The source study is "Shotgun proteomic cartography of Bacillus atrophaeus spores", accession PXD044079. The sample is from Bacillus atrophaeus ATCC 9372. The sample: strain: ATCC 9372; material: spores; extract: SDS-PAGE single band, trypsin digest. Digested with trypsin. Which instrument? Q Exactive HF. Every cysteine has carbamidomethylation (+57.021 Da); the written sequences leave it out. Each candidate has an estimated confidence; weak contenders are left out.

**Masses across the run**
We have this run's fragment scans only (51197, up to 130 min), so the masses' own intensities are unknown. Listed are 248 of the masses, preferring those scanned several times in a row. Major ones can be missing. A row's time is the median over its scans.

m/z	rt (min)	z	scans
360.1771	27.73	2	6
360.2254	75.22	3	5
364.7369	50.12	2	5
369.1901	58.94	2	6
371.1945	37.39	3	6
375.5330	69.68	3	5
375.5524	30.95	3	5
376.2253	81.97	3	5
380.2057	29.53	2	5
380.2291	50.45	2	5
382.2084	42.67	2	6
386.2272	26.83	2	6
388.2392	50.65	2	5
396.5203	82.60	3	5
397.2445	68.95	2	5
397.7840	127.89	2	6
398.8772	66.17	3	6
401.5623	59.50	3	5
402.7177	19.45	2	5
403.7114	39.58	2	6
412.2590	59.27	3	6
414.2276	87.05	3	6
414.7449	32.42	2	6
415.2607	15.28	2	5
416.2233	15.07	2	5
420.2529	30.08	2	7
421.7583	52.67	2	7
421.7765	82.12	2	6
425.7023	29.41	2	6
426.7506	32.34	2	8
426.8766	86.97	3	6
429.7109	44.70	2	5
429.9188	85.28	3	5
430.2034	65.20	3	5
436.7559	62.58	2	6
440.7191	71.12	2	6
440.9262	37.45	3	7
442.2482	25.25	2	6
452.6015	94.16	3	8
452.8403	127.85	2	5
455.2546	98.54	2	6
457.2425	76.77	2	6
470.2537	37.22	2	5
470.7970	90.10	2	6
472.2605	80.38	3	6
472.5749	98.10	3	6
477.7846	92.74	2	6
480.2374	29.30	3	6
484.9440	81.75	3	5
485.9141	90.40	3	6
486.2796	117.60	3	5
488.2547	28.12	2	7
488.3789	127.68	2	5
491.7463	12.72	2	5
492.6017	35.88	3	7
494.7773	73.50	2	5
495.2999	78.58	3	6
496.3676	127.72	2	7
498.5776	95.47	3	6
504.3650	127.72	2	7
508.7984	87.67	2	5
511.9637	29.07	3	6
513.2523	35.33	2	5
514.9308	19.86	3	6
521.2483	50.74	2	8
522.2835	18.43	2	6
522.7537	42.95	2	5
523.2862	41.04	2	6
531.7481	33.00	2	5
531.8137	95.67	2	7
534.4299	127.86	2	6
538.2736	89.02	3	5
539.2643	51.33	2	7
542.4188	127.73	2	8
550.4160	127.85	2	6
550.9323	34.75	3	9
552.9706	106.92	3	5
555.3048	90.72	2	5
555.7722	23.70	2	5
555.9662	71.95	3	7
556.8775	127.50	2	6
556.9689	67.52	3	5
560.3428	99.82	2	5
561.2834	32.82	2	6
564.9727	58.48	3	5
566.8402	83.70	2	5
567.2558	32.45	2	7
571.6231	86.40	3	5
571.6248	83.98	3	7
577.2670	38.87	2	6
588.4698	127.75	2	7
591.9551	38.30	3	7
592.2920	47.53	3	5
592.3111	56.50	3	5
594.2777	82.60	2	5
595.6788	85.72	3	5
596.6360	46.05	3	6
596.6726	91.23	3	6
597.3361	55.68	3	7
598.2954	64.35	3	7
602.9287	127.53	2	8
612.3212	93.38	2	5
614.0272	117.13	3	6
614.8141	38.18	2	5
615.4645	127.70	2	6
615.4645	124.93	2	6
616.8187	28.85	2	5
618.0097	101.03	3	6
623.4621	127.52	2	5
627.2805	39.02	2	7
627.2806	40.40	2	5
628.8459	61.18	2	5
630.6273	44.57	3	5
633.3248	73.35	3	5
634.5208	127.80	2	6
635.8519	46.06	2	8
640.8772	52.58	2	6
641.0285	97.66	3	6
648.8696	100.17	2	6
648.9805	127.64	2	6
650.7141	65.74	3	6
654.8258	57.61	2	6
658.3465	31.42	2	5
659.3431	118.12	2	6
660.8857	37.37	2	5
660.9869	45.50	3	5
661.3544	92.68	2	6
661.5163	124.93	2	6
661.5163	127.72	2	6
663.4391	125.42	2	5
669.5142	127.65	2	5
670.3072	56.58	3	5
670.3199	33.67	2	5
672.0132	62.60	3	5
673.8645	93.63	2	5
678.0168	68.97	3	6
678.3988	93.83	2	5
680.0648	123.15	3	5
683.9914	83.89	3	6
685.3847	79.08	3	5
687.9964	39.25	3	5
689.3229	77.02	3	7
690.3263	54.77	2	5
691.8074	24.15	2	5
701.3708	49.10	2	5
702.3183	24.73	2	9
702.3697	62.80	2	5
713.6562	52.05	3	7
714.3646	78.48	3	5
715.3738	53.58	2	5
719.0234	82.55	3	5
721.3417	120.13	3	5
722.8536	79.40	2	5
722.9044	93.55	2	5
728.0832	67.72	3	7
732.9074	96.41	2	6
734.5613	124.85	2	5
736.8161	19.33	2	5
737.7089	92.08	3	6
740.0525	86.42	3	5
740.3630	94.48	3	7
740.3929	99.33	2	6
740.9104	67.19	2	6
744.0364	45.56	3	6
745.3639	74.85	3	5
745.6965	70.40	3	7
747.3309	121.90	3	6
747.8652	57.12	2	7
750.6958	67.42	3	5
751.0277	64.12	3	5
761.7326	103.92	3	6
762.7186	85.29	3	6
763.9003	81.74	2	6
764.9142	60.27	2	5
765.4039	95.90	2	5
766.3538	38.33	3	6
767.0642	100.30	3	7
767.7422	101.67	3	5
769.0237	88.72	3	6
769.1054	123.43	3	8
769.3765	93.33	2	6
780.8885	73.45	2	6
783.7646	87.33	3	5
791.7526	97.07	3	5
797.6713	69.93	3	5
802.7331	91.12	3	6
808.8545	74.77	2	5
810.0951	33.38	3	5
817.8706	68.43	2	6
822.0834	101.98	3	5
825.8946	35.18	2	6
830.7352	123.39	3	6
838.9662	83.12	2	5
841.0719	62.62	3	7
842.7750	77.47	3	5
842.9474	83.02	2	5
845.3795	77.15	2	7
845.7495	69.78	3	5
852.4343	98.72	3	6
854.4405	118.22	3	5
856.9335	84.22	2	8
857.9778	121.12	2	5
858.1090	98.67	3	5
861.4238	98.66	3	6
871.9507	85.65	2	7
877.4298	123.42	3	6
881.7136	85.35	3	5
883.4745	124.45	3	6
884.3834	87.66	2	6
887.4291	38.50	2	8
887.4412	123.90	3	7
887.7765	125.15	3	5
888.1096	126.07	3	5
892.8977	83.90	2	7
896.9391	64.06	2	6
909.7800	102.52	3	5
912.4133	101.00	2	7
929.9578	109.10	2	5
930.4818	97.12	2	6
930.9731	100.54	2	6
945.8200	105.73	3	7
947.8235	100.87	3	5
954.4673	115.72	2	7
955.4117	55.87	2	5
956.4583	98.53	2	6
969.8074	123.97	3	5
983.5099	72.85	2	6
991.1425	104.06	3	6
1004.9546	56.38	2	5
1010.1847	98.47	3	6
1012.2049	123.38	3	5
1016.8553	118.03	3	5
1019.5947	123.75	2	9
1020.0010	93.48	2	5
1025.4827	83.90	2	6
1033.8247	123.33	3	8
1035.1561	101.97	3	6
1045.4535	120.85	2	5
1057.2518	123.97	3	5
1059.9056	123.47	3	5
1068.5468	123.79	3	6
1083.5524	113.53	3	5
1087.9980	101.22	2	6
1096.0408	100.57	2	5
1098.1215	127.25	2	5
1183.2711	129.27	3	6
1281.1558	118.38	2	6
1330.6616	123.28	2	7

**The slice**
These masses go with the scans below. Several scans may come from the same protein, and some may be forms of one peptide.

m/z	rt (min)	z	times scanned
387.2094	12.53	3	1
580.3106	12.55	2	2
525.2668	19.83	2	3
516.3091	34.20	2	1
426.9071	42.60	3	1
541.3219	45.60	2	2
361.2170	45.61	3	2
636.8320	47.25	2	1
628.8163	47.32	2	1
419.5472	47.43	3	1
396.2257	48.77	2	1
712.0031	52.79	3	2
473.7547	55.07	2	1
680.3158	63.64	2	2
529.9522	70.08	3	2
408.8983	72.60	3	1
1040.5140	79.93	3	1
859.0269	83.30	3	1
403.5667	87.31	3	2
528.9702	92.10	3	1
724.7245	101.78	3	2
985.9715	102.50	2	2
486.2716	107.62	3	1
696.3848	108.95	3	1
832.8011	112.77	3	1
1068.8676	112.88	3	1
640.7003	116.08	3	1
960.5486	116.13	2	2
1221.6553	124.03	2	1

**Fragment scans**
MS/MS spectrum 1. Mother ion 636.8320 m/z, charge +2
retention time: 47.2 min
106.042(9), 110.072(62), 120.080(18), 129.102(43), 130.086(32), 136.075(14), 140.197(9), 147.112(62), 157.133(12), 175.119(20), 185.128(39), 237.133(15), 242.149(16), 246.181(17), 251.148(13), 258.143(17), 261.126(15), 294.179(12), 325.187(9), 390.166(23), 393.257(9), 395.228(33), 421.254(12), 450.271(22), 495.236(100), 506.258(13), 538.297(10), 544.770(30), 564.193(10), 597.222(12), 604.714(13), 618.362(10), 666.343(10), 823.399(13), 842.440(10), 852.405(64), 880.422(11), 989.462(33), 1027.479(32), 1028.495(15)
Interpreted peaks: 110.072 is Imm-H, 120.080 is Imm-F, 129.102 is y_1-H2O, 130.086 is y_1-NH3, 147.112 is y_1, 157.133 is a_2, 185.128 is b_2, 237.133 is internal VH, 246.181 is y_2, 393.257 is a_4, 421.254 is b_4, 450.271 is y_4, 495.236 is y_9^2, 544.770 is y_10^2, 666.343 is y_6, 823.399 is b_8, 852.405 is y_8, 880.422 is b_9, 989.462 is y_9, 1027.479 is b_10
Peptide call: ALVHGETDGFVK, very strong

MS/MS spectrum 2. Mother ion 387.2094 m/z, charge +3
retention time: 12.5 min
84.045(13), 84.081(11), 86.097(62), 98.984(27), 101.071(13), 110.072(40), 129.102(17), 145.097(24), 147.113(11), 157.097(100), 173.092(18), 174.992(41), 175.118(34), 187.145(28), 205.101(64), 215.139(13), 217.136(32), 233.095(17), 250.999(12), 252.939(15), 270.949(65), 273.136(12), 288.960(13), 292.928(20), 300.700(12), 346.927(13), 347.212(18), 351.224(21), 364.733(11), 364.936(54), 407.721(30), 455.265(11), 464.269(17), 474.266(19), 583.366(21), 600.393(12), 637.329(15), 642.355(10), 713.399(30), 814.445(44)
Interpreted peaks: 84.045 is Imm-E-H2O, 84.081 is Imm-K-NH3, 86.097 is Imm-L/I, 110.072 is Imm-H, 129.102 is y_1-H2O, 147.113 is y_1, 205.101 is a_2, 233.095 is b_2, 407.721 is y_7^2, 455.265 is y_8-H2O^2, 464.269 is y_8^2, 642.355 is y_5, 713.399 is y_6, 814.445 is y_7
Peptide call: TMITAEHTKK, very strong

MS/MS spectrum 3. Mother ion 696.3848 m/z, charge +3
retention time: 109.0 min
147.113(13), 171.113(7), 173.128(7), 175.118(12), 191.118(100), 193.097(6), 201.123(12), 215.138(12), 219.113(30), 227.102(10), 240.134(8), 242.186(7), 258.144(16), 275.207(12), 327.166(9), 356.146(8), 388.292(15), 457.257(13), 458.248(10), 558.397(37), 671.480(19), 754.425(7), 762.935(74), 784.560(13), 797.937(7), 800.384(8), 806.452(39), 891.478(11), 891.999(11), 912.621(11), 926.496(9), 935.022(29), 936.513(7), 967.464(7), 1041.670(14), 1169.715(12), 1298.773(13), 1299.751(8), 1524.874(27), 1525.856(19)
Interpreted peaks: 147.113 is y_1, 171.113 is internal GL, 173.128 is internal LS-CO, 191.118 is a_2, 201.123 is internal LS, 219.113 is b_2, 227.102 is internal PE, 240.134 is internal SGL-H2O, 242.186 is internal LK, 258.144 is internal SGL, 275.207 is y_2, 356.146 is internal PEE, 388.292 is y_3, 458.248 is b_5-H2O, 558.397 is y_5, 671.480 is y_6, 754.425 is y_13-NH3^2, 762.935 is y_13^2, 784.560 is y_7, 797.937 is y_14-NH3^2, 806.452 is y_14^2, 912.621 is y_8, 926.496 is y_17-NH3^2, 935.022 is y_17^2, 1041.670 is y_9, 1169.715 is y_10, 1298.773 is y_11, 1524.874 is y_13
Peptide call: AFSGLSPEEQEQLIGLLKK, very strong

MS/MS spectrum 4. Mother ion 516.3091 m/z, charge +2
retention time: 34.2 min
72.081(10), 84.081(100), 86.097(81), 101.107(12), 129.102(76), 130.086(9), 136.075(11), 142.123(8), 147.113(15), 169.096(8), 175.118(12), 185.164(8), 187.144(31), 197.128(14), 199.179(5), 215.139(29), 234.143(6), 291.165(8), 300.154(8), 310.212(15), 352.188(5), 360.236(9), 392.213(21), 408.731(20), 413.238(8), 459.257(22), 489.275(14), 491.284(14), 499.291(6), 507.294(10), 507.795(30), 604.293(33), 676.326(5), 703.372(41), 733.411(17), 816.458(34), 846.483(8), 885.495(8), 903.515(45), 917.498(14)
Interpreted peaks: 72.081 is Imm-V, 84.081 is Imm-K-NH3, 86.097 is Imm-L/I, 101.107 is a_1, 129.102 is y_1-H2O, 130.086 is y_1-NH3, 147.113 is y_1, 169.096 is b_2-NH3, 234.143 is y_2, 291.165 is y_3, 300.154 is internal GIE, 392.213 is y_4, 413.238 is internal GIEI, 491.284 is y_5, 507.294 is p-H2O^2, 507.795 is p-NH3^2, 733.411 is y_7, 846.483 is y_8, 885.495 is b_9, 903.515 is y_9
Peptide call: KGIEIVTGSK, very strong
Likely co-fragmented peptide: ITLVDEKGR, 2+, precursor 515.80. Ions: 175.118 is y_1, 215.139 is b_2, 360.236 is y_3, 489.275 is y_4, 703.372 is y_6, 816.458 is y_7, 917.498 is y_8

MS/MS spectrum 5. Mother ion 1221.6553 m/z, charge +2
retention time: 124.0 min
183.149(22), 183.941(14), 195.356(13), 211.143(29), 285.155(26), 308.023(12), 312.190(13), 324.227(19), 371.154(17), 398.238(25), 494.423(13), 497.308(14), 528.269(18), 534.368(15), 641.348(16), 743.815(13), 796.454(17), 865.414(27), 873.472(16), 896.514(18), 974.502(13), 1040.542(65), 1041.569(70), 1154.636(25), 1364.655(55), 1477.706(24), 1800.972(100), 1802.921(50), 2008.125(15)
Interpreted peaks: 312.190 is internal TPI, 324.227 is internal PIL, 528.269 is b_5, 534.368 is internal PILPI, 641.348 is b_6, 865.414 is y_7, 1364.655 is y_12, 1477.706 is y_13, 1800.972 is y_16
Peptide call: SETPILPIIIGEEALAQQFSER at M+1, weak

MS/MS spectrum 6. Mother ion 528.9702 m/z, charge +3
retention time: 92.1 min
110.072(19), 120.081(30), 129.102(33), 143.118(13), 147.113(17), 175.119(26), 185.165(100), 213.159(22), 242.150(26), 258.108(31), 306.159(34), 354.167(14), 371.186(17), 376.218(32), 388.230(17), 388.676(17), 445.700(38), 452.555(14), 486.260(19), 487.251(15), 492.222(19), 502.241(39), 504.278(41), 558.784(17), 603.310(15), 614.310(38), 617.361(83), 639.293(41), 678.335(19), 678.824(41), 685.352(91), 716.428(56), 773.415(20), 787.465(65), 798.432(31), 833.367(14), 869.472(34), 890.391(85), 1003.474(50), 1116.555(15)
Interpreted peaks: 129.102 is y_1-H2O, 147.113 is y_1, 376.218 is y_4, 486.260 is b_4, 487.251 is y_5-NH3, 504.278 is y_5, 614.310 is b_5, 617.361 is y_6, 685.352 is b_6, 716.428 is y_7, 787.465 is y_8, 798.432 is b_7, 869.472 is b_8
Peptide call: KELDQALAVIQSAAK, very strong
Likely co-fragmented peptide: VLQEILGGHFGEMR, 3+, precursor 529.28. Ions: 175.119 is y_1, 213.159 is b_2, 306.159 is y_2, 492.222 is y_4, 639.293 is y_5, 833.367 is y_7, 890.391 is y_8, 1003.474 is y_9, 1116.555 is y_10

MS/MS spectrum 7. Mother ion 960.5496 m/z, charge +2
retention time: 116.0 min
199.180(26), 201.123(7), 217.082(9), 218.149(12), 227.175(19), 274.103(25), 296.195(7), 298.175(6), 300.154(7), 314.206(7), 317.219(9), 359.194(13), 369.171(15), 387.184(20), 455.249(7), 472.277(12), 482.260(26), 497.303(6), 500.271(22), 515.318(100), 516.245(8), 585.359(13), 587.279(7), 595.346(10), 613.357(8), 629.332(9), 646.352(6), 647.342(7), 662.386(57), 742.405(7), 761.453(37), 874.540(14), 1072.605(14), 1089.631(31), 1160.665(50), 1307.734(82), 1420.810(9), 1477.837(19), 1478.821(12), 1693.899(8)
Interpreted peaks: 199.180 is a_2, 201.123 is y_2-NH3, 217.082 is internal SE, 218.149 is y_2, 227.175 is b_2, 274.103 is internal SEG, 296.195 is b_3-H2O, 298.175 is internal PTV, 300.154 is internal EGI, 314.206 is b_3, 317.219 is y_3, 387.184 is internal LSEG, 472.277 is a_5, 482.260 is b_5-H2O, 497.303 is y_5-H2O, 500.271 is b_5, 515.318 is y_5, 585.359 is a_6, 595.346 is b_6-H2O, 613.357 is b_6, 662.386 is y_6, 742.405 is b_7-H2O, 761.453 is y_7, 874.540 is y_8, 1072.605 is y_10-NH3, 1089.631 is y_10, 1160.665 is y_11, 1307.734 is y_12, 1420.810 is y_13, 1477.837 is y_14, 1693.899 is y_16
Peptide call: LLSEGIFAQSIVFPTVAK, very strong

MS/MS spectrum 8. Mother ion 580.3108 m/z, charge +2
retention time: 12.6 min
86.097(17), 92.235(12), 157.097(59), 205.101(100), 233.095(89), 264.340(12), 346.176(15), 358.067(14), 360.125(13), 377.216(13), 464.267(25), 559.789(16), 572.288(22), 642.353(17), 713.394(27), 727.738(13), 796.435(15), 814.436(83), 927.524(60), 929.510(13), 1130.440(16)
Same neutral mass as scan 2, at another charge and at about the same time. The peaks in common include scan 2's b_2, y_5, y_6, y_7 and y_8^2.
Interpreted peaks: 86.097 is Imm-L/I, 205.101 is a_2, 233.095 is b_2, 346.176 is b_3, 464.267 is y_8^2, 642.353 is y_5, 713.394 is y_6, 796.435 is y_7-H2O, 814.436 is y_7, 927.524 is y_8
Peptide call: TMITAEHTKK, strong

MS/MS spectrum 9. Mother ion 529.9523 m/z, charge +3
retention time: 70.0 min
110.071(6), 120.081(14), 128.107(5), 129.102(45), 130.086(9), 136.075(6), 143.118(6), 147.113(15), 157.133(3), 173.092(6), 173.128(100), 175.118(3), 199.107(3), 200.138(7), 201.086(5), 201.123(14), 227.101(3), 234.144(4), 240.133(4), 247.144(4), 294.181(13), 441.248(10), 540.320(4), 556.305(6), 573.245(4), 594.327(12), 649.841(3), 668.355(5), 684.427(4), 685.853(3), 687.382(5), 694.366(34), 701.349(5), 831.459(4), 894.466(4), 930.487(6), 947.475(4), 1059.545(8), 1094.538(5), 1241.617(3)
Interpreted peaks: 120.081 is Imm-F, 129.102 is y_1-H2O, 130.086 is y_1-NH3, 147.113 is y_1, 173.092 is internal AE-CO, 173.128 is a_2, 201.086 is internal AE, 201.123 is b_2, 247.144 is internal FV, 294.181 is y_2, 441.248 is y_3, 540.320 is y_4, 594.327 is y_9^2, 649.841 is y_10-H2O^2, 685.853 is y_11-NH3^2, 687.382 is y_5, 694.366 is y_11^2, 1059.545 is y_8
Peptide call: SIAEKEDKFVFFK, very strong

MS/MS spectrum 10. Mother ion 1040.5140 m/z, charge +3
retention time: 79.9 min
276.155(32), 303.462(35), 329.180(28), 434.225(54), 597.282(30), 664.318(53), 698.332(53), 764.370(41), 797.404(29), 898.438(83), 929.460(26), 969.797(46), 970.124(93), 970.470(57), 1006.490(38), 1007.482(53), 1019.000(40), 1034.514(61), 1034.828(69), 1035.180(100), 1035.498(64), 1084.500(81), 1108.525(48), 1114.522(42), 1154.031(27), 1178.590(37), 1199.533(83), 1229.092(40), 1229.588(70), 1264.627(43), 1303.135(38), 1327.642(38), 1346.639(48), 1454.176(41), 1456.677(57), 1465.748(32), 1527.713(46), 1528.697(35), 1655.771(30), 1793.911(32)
Interpreted peaks: 276.155 is y_2, 329.180 is y_3-H2O, 434.225 is y_4, 597.282 is y_5, 664.318 is y_12^2, 698.332 is y_6, 764.370 is b_7, 797.404 is y_7, 898.438 is y_8, 1006.490 is y_19^2, 1007.482 is y_28^3, 1034.514 is p-H2O^3, 1034.828 is p-NH3^3, 1084.500 is y_10, 1108.525 is b_10, 1114.522 is y_21^2, 1178.590 is y_22^2, 1199.533 is y_11, 1229.092 is y_23^2, 1229.588 is y_23^2 M+1, 1264.627 is b_12, 1327.642 is y_12, 1454.176 is y_27^2, 1456.677 is y_13, 1527.713 is y_14, 1655.771 is y_15
Peptide call: VLTDSFTKTDGVSIQAEKDGETVTYSAEK, very strong

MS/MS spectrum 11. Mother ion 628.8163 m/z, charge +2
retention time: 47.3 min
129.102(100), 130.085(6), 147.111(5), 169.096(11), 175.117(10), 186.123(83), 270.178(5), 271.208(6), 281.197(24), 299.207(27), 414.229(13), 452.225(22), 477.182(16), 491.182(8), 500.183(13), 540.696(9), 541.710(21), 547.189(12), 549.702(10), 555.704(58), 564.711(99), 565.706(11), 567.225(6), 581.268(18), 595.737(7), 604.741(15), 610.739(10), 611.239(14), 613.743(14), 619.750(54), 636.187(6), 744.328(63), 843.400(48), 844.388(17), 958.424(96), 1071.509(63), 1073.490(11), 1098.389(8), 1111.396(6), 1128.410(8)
Interpreted peaks: 169.096 is b_2-NH3, 175.117 is y_1, 186.123 is b_2, 271.208 is a_3, 281.197 is b_3-H2O, 299.207 is b_3, 414.229 is b_4, 452.225 is y_4, 581.268 is y_5, 744.328 is y_6, 843.400 is y_7, 958.424 is y_8, 1071.509 is y_9
Peptide call: GKIDVYEGYGR, very strong

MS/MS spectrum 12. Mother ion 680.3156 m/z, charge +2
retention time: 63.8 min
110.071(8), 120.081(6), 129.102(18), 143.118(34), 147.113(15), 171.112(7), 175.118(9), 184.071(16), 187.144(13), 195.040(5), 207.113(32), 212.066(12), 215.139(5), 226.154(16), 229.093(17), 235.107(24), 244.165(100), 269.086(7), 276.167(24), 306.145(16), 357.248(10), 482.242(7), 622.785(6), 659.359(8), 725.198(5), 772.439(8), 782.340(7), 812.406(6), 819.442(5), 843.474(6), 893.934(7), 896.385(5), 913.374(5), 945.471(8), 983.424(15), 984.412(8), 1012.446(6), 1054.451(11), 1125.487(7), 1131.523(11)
Interpreted peaks: 129.102 is y_1-H2O, 147.113 is y_1, 212.066 is b_2-NH3, 226.154 is y_2-H2O, 229.093 is b_2, 244.165 is y_2, 269.086 is b_3-NH3, 357.248 is y_3, 945.471 is y_8
Peptide call: NNGEDNDMLIPK, strong

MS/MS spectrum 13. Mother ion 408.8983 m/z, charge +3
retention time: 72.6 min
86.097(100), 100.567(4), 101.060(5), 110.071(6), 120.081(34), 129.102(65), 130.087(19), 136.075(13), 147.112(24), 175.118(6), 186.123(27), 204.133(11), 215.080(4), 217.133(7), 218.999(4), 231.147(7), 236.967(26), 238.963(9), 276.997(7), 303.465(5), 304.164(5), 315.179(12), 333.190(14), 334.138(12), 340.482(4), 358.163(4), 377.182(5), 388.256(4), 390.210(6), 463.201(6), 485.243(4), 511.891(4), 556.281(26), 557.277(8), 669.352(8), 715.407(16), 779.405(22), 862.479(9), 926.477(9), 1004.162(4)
Interpreted peaks: 86.097 is Imm-L/I, 120.081 is Imm-F, 129.102 is y_1-H2O, 130.087 is y_1-NH3, 147.112 is y_1, 186.123 is y_2-H2O, 204.133 is y_2, 333.190 is internal GKF, 388.256 is y_4, 390.210 is y_7^2, 463.201 is internal PFM(ox)A, 715.407 is y_7-CH4SO, 779.405 is y_7, 862.479 is y_8-CH4SO, 926.477 is y_8
Peptide call: IGKFPFM(ox)AIGK, very strong

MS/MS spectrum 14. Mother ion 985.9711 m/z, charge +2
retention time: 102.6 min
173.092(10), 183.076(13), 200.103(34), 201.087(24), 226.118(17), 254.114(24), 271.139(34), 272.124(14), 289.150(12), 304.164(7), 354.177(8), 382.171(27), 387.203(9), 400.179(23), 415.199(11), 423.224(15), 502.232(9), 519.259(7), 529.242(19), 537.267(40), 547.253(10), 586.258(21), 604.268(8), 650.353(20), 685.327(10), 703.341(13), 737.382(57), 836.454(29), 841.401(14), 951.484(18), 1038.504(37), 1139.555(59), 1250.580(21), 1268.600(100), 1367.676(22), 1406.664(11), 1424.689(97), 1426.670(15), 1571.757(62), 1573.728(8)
Interpreted peaks: 173.092 is a_2, 183.076 is b_2-H2O, 200.103 is internal AQ, 201.087 is b_2, 254.114 is b_3-H2O, 271.139 is internal AAQ, 272.124 is b_3, 304.164 is internal FGV, 382.171 is b_4-H2O, 400.179 is b_4, 423.224 is y_3, 519.259 is y_4-H2O, 529.242 is b_5-H2O, 537.267 is y_4, 547.253 is b_5, 586.258 is b_6-H2O, 604.268 is b_6, 650.353 is y_5, 685.327 is b_7-H2O, 703.341 is b_7, 737.382 is y_6, 836.454 is y_7, 841.401 is y_15-H2O^2, 951.484 is y_8, 1038.504 is y_9, 1139.555 is y_10, 1250.580 is y_11-H2O, 1268.600 is y_11, 1367.676 is y_12, 1406.664 is y_13-H2O, 1424.689 is y_13, 1571.757 is y_14
Peptide call: EAAQFGVETSDVSLNFEK, very strong

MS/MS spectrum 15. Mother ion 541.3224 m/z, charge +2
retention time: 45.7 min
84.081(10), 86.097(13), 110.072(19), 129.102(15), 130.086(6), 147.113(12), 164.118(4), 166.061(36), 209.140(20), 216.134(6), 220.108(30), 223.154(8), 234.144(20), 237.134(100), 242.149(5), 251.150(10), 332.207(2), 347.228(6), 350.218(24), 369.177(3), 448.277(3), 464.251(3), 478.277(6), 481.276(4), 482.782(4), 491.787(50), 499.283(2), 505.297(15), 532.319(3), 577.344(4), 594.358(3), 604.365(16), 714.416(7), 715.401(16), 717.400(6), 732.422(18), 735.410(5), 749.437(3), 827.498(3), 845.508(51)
Interpreted peaks: 84.081 is Imm-K-NH3, 86.097 is Imm-L/I, 110.072 is Imm-H, 129.102 is y_1-H2O, 130.086 is y_1-NH3, 147.113 is y_1, 209.140 is a_2, 216.134 is y_2-H2O, 223.154 is internal HI-CO, 234.144 is y_2, 237.134 is b_2, 242.149 is internal IQ, 251.150 is internal HI, 332.207 is b_3-H2O, 347.228 is y_3, 350.218 is b_3, 448.277 is y_4, 478.277 is b_4, 482.782 is y_9-H2O^2, 491.787 is y_9^2, 505.297 is y_5, 532.319 is p-H2O^2, 577.344 is b_5, 604.365 is y_6, 714.416 is y_7-H2O, 715.401 is y_7-NH3, 717.400 is b_7-H2O, 732.422 is y_7, 735.410 is b_7, 827.498 is y_8-H2O, 845.508 is y_8
Peptide call: VHIQVGTLSK, very strong

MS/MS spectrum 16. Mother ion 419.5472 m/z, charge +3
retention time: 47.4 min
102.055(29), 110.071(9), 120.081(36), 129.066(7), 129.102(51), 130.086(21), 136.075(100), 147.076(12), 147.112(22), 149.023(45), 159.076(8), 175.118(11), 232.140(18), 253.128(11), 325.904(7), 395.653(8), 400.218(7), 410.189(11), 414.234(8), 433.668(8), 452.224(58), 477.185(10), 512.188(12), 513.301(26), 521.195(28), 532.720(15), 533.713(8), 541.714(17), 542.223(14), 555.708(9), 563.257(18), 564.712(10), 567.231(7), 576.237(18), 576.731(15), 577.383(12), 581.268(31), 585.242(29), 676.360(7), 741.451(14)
The same neutral mass as scan 11, in a different charge state and at about the same time. The peaks in common include scan 11's b_4, y_1, y_4 and y_5.
Interpreted peaks: 102.055 is Imm-E, 136.075 is Imm-Y, 175.118 is y_1, 232.140 is y_2, 414.234 is b_4, 452.224 is y_4, 513.301 is b_5, 563.257 is y_5-H2O, 581.268 is y_5, 676.360 is b_6
Peptide call: GKIDVYEGYGR, very strong

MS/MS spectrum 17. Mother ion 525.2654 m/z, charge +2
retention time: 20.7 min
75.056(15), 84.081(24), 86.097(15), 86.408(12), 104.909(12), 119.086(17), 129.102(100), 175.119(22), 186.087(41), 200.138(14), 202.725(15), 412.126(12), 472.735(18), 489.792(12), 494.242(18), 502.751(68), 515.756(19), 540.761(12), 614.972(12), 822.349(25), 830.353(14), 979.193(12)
Interpreted peaks: 84.081 is Imm-K-NH3, 175.119 is y_1, 822.349 is y_6
Peptide call: KVPEEYER, moderate

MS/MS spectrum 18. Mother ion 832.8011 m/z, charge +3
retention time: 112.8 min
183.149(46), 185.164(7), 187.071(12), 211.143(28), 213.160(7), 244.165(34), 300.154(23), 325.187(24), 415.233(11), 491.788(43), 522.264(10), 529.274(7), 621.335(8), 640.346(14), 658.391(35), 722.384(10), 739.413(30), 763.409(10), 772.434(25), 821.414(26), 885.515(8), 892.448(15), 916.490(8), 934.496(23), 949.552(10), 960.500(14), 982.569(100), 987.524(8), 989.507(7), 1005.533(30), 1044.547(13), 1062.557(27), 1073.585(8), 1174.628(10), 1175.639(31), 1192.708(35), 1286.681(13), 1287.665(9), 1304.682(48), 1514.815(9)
Interpreted peaks: 183.149 is internal PL-CO, 187.071 is b_2, 211.143 is internal PL, 244.165 is y_2, 300.154 is b_3, 325.187 is internal PLN, 415.233 is internal PAFV, 491.788 is y_9^2, 640.346 is internal PLNPAF, 658.391 is y_6, 772.434 is y_7, 821.414 is b_8, 885.515 is y_8, 916.490 is b_9-H2O, 934.496 is b_9, 982.569 is y_9, 987.524 is b_10-H2O, 1005.533 is b_10, 1044.547 is b_11-H2O, 1062.557 is b_11, 1175.639 is b_12, 1192.708 is y_11, 1286.681 is b_13-H2O, 1304.682 is b_13, 1514.815 is b_15
Peptide call: EGIIAAEHIAGLEPLPLNPAFVPK, very strong

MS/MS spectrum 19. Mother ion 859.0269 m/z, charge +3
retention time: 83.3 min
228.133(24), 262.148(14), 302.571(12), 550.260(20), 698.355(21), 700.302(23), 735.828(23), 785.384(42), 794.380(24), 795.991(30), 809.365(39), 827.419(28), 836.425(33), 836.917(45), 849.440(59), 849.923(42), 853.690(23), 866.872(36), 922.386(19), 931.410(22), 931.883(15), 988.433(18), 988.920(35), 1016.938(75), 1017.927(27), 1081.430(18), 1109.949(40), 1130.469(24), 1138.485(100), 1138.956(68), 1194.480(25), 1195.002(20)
Interpreted peaks: 698.355 is y_6, 700.302 is y_12^2, 735.828 is y_13^2, 809.365 is y_14^2, 866.872 is y_15^2, 922.386 is y_16-H2O^2, 931.410 is y_16^2, 988.433 is y_17^2, 1016.938 is y_18^2, 1081.430 is y_19^2, 1109.949 is y_20^2, 1138.485 is y_21^2
Peptide call: GNQGGEGNEDFAGEDREDAFSAFR, strong

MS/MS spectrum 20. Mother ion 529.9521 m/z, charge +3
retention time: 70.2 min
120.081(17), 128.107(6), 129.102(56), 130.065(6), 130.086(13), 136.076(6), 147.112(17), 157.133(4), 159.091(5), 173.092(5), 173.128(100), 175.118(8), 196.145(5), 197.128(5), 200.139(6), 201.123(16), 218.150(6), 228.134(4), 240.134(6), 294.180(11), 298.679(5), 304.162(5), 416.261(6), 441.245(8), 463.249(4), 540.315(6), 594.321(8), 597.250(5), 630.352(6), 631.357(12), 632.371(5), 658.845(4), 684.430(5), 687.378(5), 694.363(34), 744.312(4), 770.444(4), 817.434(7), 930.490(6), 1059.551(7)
Same precursor as scan 9 and at about the same time. Shared peaks include scan 9's y_1, y_2, y_3, y_4, y_5, y_8, y_9^2 and y_11^2.
Interpreted peaks: 120.081 is Imm-F, 129.102 is y_1-H2O, 130.086 is y_1-NH3, 147.112 is y_1, 173.128 is a_2, 201.123 is b_2, 294.180 is y_2, 441.245 is y_3, 540.315 is y_4, 594.321 is y_9^2, 658.845 is y_10^2, 687.378 is y_5, 694.363 is y_11^2, 930.490 is y_7, 1059.551 is y_8
Peptide call: SIAEKEDKFVFFK, very strong

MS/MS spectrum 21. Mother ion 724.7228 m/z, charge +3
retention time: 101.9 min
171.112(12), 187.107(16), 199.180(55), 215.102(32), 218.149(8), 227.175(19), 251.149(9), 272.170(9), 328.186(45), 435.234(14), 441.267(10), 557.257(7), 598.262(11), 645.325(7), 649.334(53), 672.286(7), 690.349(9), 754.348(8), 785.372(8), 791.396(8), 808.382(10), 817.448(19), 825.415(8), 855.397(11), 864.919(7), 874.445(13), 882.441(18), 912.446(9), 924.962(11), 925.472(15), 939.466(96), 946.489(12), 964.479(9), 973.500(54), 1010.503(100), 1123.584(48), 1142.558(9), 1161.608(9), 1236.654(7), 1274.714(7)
Interpreted peaks: 199.180 is a_2, 218.149 is y_2, 227.175 is b_2, 557.257 is internal PTDDK, 649.334 is y_17^3, 817.448 is y_7, 864.919 is b_15^2, 874.445 is y_15^2, 912.446 is b_16-H2O^2, 924.962 is y_16^2, 946.489 is y_8, 964.479 is y_17-H2O^2, 973.500 is y_17^2, 1161.608 is y_10, 1274.714 is y_11
Peptide call: ILPTDDKDISKEMQNLLAK, very strong

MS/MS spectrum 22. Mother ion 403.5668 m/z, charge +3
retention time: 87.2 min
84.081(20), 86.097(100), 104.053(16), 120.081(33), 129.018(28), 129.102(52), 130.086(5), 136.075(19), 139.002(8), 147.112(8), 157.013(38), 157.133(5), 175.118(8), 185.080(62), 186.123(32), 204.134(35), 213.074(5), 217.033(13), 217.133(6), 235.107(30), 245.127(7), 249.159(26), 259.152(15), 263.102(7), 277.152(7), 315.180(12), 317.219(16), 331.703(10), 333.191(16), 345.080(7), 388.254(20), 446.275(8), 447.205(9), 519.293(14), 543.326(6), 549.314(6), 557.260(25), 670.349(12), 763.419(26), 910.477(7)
Against scan 13, the neutral mass is about 15.99 Da lighter. Shared peaks include scan 13's y_1, y_2 and y_4. Shifted by that mass: scan 13's y_7 to 763.419, y_8 to 910.477.
Interpreted peaks: 84.081 is Imm-K-NH3, 86.097 is Imm-L/I, 104.053 is Imm-M, 120.081 is Imm-F, 129.102 is y_1-H2O, 130.086 is y_1-NH3, 147.112 is y_1, 186.123 is y_2-H2O, 204.134 is y_2, 317.219 is y_3, 333.191 is internal GKF, 388.254 is y_4, 446.275 is b_4, 447.205 is internal PFMA, 519.293 is y_5, 543.326 is b_5, 763.419 is y_7, 910.477 is y_8
Peptide call: IGKFPFMAIGK, very strong

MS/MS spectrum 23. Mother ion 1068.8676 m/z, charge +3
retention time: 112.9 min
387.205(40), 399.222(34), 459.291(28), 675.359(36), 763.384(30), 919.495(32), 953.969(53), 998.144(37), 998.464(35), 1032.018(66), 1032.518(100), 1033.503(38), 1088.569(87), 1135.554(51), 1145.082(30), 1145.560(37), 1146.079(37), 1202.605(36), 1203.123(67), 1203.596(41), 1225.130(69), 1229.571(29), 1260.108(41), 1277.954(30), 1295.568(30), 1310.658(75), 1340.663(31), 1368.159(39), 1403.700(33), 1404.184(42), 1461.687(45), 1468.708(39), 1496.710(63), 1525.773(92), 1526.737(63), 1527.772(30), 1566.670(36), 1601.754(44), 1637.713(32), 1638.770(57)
Interpreted peaks: 399.222 is b_4, 459.291 is y_5, 675.359 is y_7, 763.384 is y_15^2, 919.495 is y_9, 953.969 is y_18^2, 998.144 is y_29^3, 1032.018 is y_20^2, 1032.518 is y_20^2 M+1, 1088.569 is y_21^2, 1135.554 is y_11, 1202.605 is y_23^2, 1310.658 is y_25^2, 1368.159 is y_26^2, 1403.700 is y_27^2, 1496.710 is y_29^2, 1525.773 is y_15
Peptide call: IVADADTDDILGVHMIGPHVTDMISEAGLAK, strong

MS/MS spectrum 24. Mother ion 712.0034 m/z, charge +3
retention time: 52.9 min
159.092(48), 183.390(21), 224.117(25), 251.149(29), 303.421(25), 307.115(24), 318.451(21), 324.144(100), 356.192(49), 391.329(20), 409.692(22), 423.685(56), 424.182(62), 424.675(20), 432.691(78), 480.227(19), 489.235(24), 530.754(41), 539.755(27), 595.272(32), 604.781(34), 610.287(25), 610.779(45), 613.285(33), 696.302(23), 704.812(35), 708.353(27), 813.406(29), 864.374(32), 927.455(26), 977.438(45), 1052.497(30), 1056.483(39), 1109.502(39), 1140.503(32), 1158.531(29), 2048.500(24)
Interpreted peaks: 159.092 is Imm-W, 251.149 is internal HI, 324.144 is b_2, 356.192 is y_3, 423.685 is b_7-H2O^2, 424.182 is b_7-NH3^2, 432.691 is b_7^2, 480.227 is b_8-H2O^2, 489.235 is b_8^2, 530.754 is b_9-H2O^2, 539.755 is b_9^2, 613.285 is y_5, 696.302 is b_12-NH3^2, 704.812 is b_12^2, 813.406 is y_7, 864.374 is b_7, 927.455 is y_8, 1056.483 is y_9, 1140.503 is y_10-NH3
Peptide call: WHTSHSQITENSIEQHIS, very strong

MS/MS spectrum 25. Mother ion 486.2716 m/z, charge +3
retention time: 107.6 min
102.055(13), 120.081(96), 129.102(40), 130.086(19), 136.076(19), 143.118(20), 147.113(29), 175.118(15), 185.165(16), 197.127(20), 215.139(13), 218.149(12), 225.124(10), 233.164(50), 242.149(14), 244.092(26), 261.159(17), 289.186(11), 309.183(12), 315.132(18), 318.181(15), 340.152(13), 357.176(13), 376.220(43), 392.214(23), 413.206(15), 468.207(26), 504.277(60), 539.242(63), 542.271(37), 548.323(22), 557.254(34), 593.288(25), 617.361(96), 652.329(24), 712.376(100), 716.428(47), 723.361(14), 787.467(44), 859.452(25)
Compared with scan 6, this peptide measures about 128.10 Da lighter. Recurring here: that scan's y_1, y_4, y_5, y_6, y_7 and y_8. Shifted by that mass: scan 6's b_6 to 557.254 (b_5 here).
Interpreted peaks: 102.055 is a_1, 129.102 is y_1-H2O, 130.086 is y_1-NH3, 147.113 is y_1, 215.139 is a_2, 218.149 is y_2, 225.124 is b_2-H2O, 242.149 is internal IQ, 244.092 is internal DQ, 289.186 is y_3, 309.183 is y_6^2, 315.132 is internal DQA, 340.152 is b_3-H2O, 357.176 is internal LDQ, 376.220 is y_4, 468.207 is b_4-H2O, 504.277 is y_5, 539.242 is b_5-H2O, 557.254 is b_5, 617.361 is y_6, 652.329 is b_6-H2O, 716.428 is y_7, 723.361 is b_7-H2O, 787.467 is y_8
Peptide call: ELDQALAVIQSAAK, very strong

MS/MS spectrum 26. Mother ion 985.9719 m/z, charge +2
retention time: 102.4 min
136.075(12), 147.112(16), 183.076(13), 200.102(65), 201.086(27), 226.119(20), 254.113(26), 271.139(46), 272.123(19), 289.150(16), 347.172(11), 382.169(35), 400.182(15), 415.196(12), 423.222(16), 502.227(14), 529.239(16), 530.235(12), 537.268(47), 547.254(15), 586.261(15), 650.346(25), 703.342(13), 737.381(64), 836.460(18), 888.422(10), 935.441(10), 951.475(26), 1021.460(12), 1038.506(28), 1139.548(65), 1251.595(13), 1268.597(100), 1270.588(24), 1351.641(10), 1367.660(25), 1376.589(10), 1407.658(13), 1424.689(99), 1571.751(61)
The same precursor as scan 14 and at about the same time. Shared peaks include that scan's y_7, y_8, y_9, y_10, y_11, y_12, y_13 and y_14.
Interpreted peaks: 147.112 is y_1, 183.076 is b_2-H2O, 200.102 is internal AQ, 201.086 is b_2, 254.113 is b_3-H2O, 271.139 is internal AAQ, 272.123 is b_3, 347.172 is internal AQF, 382.169 is b_4-H2O, 400.182 is b_4, 423.222 is y_3, 529.239 is b_5-H2O, 537.268 is y_4, 547.254 is b_5, 586.261 is b_6-H2O, 650.346 is y_5, 703.342 is b_7, 737.381 is y_6, 836.460 is y_7, 951.475 is y_8, 1038.506 is y_9, 1139.548 is y_10, 1268.597 is y_11, 1367.660 is y_12, 1407.658 is y_13-NH3, 1424.689 is y_13, 1571.751 is y_14
Peptide call: EAAQFGVETSDVSLNFEK, very strong

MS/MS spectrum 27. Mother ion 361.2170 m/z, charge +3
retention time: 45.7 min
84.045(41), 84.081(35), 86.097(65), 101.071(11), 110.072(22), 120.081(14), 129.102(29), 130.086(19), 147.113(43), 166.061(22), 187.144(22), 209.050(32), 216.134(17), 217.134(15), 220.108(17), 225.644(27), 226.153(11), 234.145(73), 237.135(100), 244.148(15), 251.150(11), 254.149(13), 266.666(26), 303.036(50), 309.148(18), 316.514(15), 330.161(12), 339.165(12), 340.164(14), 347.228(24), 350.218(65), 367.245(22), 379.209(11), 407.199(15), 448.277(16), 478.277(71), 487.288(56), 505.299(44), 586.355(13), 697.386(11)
Same neutral mass as scan 15, in a different charge state and at about the same time. Recurring here: scan 15's b_2, b_3, b_4, y_1, y_2, y_3, y_4 and y_5.
Interpreted peaks: 84.045 is Imm-Q-NH3, 84.081 is Imm-K-NH3, 86.097 is Imm-L/I, 101.071 is Imm-Q, 110.072 is Imm-H, 129.102 is y_1-H2O, 130.086 is y_1-NH3, 147.113 is y_1, 216.134 is y_2-H2O, 234.145 is y_2, 237.135 is b_2, 244.148 is y_5-H2O^2, 251.150 is internal HI, 347.228 is y_3, 350.218 is b_3, 379.209 is internal HIQ, 448.277 is y_4, 478.277 is b_4, 487.288 is y_5-H2O, 505.299 is y_5, 586.355 is y_6-H2O
Peptide call: VHIQVGTLSK, very strong

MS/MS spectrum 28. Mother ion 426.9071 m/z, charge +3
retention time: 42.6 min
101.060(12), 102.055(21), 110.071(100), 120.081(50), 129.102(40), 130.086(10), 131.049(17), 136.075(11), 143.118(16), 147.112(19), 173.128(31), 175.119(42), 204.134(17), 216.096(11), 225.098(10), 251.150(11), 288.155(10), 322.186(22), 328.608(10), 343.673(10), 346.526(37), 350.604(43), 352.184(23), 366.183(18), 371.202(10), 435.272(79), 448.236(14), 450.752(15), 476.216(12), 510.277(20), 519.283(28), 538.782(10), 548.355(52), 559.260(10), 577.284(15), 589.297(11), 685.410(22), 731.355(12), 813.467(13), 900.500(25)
Interpreted peaks: 110.071 is Imm-H, 120.081 is Imm-F, 175.119 is y_1, 216.096 is internal SQ, 225.098 is internal HS, 251.150 is internal IH, 322.186 is y_2, 346.526 is y_8^3, 366.183 is b_7^2, 435.272 is y_3, 450.752 is y_7^2, 510.277 is y_8-H2O^2, 519.283 is y_8^2, 548.355 is y_4, 685.410 is y_5, 731.355 is b_7, 813.467 is y_6, 900.500 is y_7
Peptide call: AGIHSQHLLFR, very strong
Likely co-fragmented peptide: SKEMILEATEK, 3+, precursor 426.89. Ions: 147.112 is y_1, 448.236 is y_4, 476.216 is b_4, 577.284 is y_5, 589.297 is b_5

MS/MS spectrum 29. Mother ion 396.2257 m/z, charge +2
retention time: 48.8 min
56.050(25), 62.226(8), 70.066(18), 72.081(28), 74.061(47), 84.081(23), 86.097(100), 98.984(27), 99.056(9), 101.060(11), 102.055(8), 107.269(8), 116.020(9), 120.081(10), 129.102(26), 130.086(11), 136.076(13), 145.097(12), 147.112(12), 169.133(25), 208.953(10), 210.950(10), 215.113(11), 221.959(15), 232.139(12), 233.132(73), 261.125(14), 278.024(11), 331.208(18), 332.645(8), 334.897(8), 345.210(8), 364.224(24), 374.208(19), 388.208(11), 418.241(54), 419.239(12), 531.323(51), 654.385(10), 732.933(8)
Interpreted peaks: 72.081 is Imm-V, 86.097 is Imm-L/I, 215.113 is y_2-NH3, 232.139 is y_2, 233.132 is a_2, 261.125 is b_2, 331.208 is y_3, 364.224 is p-CH4SO^2, 374.208 is b_3, 418.241 is y_4, 531.323 is y_5
Peptide call: M(ox)LISVGR, very strong

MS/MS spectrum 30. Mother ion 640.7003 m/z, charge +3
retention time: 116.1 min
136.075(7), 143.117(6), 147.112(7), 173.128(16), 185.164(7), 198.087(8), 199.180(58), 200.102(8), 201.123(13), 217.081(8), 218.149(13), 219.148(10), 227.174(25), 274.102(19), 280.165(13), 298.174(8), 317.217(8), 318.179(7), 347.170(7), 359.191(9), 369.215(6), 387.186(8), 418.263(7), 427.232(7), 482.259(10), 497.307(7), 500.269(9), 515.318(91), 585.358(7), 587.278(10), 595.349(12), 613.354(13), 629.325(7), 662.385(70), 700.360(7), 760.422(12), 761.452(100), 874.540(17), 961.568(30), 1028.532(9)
The same neutral mass as scan 7, at another charge and at about the same time. The peaks in common include that scan's b_5, b_6, y_2, y_3, y_5, y_6, y_7 and y_8.
Interpreted peaks: 147.112 is y_1, 199.180 is a_2, 200.102 is internal AQ, 201.123 is y_2-NH3, 217.081 is internal SE, 218.149 is y_2, 227.174 is b_2, 274.102 is internal SEG, 280.165 is internal PTV-H2O, 298.174 is internal PTV, 317.217 is y_3, 318.179 is internal GIF, 347.170 is internal FAQ, 387.186 is internal LSEG, 418.263 is y_4, 482.259 is b_5-H2O, 497.307 is y_5-H2O, 500.269 is b_5, 515.318 is y_5, 585.358 is a_6, 595.349 is b_6-H2O, 613.354 is b_6, 662.385 is y_6, 760.422 is b_7, 761.452 is y_7, 874.540 is y_8, 961.568 is y_9, 1028.532 is b_10-H2O
Peptide call: LLSEGIFAQSIVFPTVAK, very strong

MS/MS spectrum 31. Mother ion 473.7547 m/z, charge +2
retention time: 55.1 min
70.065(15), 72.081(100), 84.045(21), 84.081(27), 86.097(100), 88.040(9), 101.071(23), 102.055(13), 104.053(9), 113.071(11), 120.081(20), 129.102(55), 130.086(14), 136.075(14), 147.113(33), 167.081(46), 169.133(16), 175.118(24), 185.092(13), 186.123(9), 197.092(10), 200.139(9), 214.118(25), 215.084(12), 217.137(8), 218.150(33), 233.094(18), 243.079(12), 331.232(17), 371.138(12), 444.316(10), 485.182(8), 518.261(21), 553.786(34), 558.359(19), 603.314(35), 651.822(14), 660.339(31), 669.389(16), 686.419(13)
Interpreted peaks: 84.045 is Imm-E-H2O, 84.081 is Imm-K-NH3, 86.097 is Imm-L/I, 101.071 is Imm-Q, 102.055 is a_1, 104.053 is Imm-M, 129.102 is y_1-H2O, 130.086 is y_1-NH3, 147.113 is y_1, 200.139 is y_2-H2O, 218.150 is y_2, 233.094 is a_2, 243.079 is b_2-H2O, 331.232 is y_3, 371.138 is b_3-H2O, 444.316 is y_4, 485.182 is b_4-H2O, 558.359 is y_5, 669.389 is y_6-NH3, 686.419 is y_6
Peptide call: EMQNLLAK, very strong

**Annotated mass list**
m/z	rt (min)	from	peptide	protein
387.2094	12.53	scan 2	TMITAEHTKK	8-amino-7-ketopelargonate synthase (A0ABM5LWI7)
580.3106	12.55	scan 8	TMITAEHTKK	8-amino-7-ketopelargonate synthase (A0ABM5LWI7)
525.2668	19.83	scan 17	KVPEEYER (uncertain)	Hydrolase (A0ABM5M0J8), if the peptide is right
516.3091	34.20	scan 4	KGIEIVTGSK	Dihydrolipoyl dehydrogenase (A0ABN3ZAN1)
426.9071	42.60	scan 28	AGIHSQHLLFR	YkoM (A0ABM5LVR3)
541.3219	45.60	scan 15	VHIQVGTLSK	8-amino-7-ketopelargonate synthase (A0ABM5LWI7)
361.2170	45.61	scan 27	VHIQVGTLSK	8-amino-7-ketopelargonate synthase (A0ABM5LWI7)
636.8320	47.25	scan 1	ALVHGETDGFVK	Dihydrolipoyl dehydrogenase (A0ABN3ZAN1)
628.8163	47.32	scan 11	GKIDVYEGYGR	Dihydrolipoyl dehydrogenase (A0ABN3ZAN1)
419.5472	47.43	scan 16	GKIDVYEGYGR	Dihydrolipoyl dehydrogenase (A0ABN3ZAN1)
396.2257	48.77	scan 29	M(ox)LISVGR	Dihydrolipoyl dehydrogenase (A0ABN3ZAN1)
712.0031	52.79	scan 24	WHTSHSQITENSIEQHIS	Bacillithiol system redox-active protein YtxJ (A0ABN3ZGP4)
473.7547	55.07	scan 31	EMQNLLAK	Dihydrolipoyl dehydrogenase (A0ABN3ZAN1)
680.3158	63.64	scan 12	NNGEDNDMLIPK	Dihydrolipoyl dehydrogenase (A0ABN3ZAN1)
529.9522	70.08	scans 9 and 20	SIAEKEDKFVFFK	Bacillithiol system redox-active protein YtxJ (A0ABN3ZGP4)
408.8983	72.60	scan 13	IGKFPFM(ox)AIGK	Dihydrolipoyl dehydrogenase (A0ABN3ZAN1)
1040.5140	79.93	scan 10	VLTDSFTKTDGVSIQAEKDGETVTYSAEK	Dihydrolipoyl dehydrogenase (A0ABN3ZAN1)
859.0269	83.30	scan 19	GNQGGEGNEDFAGEDREDAFSAFR	Hydrolase (A0ABM5M0J8)
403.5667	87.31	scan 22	IGKFPFMAIGK	Dihydrolipoyl dehydrogenase (A0ABN3ZAN1)
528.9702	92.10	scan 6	KELDQALAVIQSAAK	8-amino-7-ketopelargonate synthase (A0ABM5LWI7)
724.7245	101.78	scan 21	ILPTDDKDISKEMQNLLAK	Dihydrolipoyl dehydrogenase (A0ABN3ZAN1)
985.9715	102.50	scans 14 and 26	EAAQFGVETSDVSLNFEK	Dihydrolipoyl dehydrogenase (A0ABN3ZAN1)
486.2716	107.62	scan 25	ELDQALAVIQSAAK	8-amino-7-ketopelargonate synthase (A0ABM5LWI7)
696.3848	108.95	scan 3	AFSGLSPEEQEQLIGLLKK	YkoM (A0ABM5LVR3)
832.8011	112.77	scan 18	EGIIAAEHIAGLEPLPLNPAFVPK	Dihydrolipoyl dehydrogenase (A0ABN3ZAN1)
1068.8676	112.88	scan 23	IVADADTDDILGVHMIGPHVTDMISEAGLAK	Dihydrolipoyl dehydrogenase (A0ABN3ZAN1)
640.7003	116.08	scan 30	LLSEGIFAQSIVFPTVAK	8-amino-7-ketopelargonate synthase (A0ABM5LWI7)
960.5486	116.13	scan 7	LLSEGIFAQSIVFPTVAK	8-amino-7-ketopelargonate synthase (A0ABM5LWI7)
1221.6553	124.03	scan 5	SETPILPIIIGEEALAQQFSER at M+1 (uncertain)	8-amino-7-ketopelargonate synthase (A0ABM5LWI7), if the peptide is right

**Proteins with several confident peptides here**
- Scans 1, 4, 10, 11, 12, 13, 14, 16, 18, 21, 22, 23, 26, 29 and 31: 12 peptides of Dihydrolipoyl dehydrogenase (BATR1942_10335, A0ABN3ZAN1). These scans cover residues 65-82, 105-115, 134-145, 216-280, 333-356 and 383-436 of its 473 residues.
- Scans 2, 6, 7, 8, 15, 25, 27 and 30: 5 peptides of 8-amino-7-ketopelargonate synthase (BATR1942_06300, A0ABM5LWI7). These scans cover residues 230-239, 339-356 and 363-386 of its 391 residues. Scan 5 may belong here too.
- Scans 3 and 28: 2 peptides of YkoM (BATR1942_04395, A0ABM5LVR3). These scans cover residues 124-153 of its 153 residues.
- Scans 9, 20 and 24: 2 peptides of Bacillithiol system redox-active protein YtxJ (BATR1942_12690, A0ABN3ZGP4). These scans cover residues 14-26 and 91-108 of its 108 residues.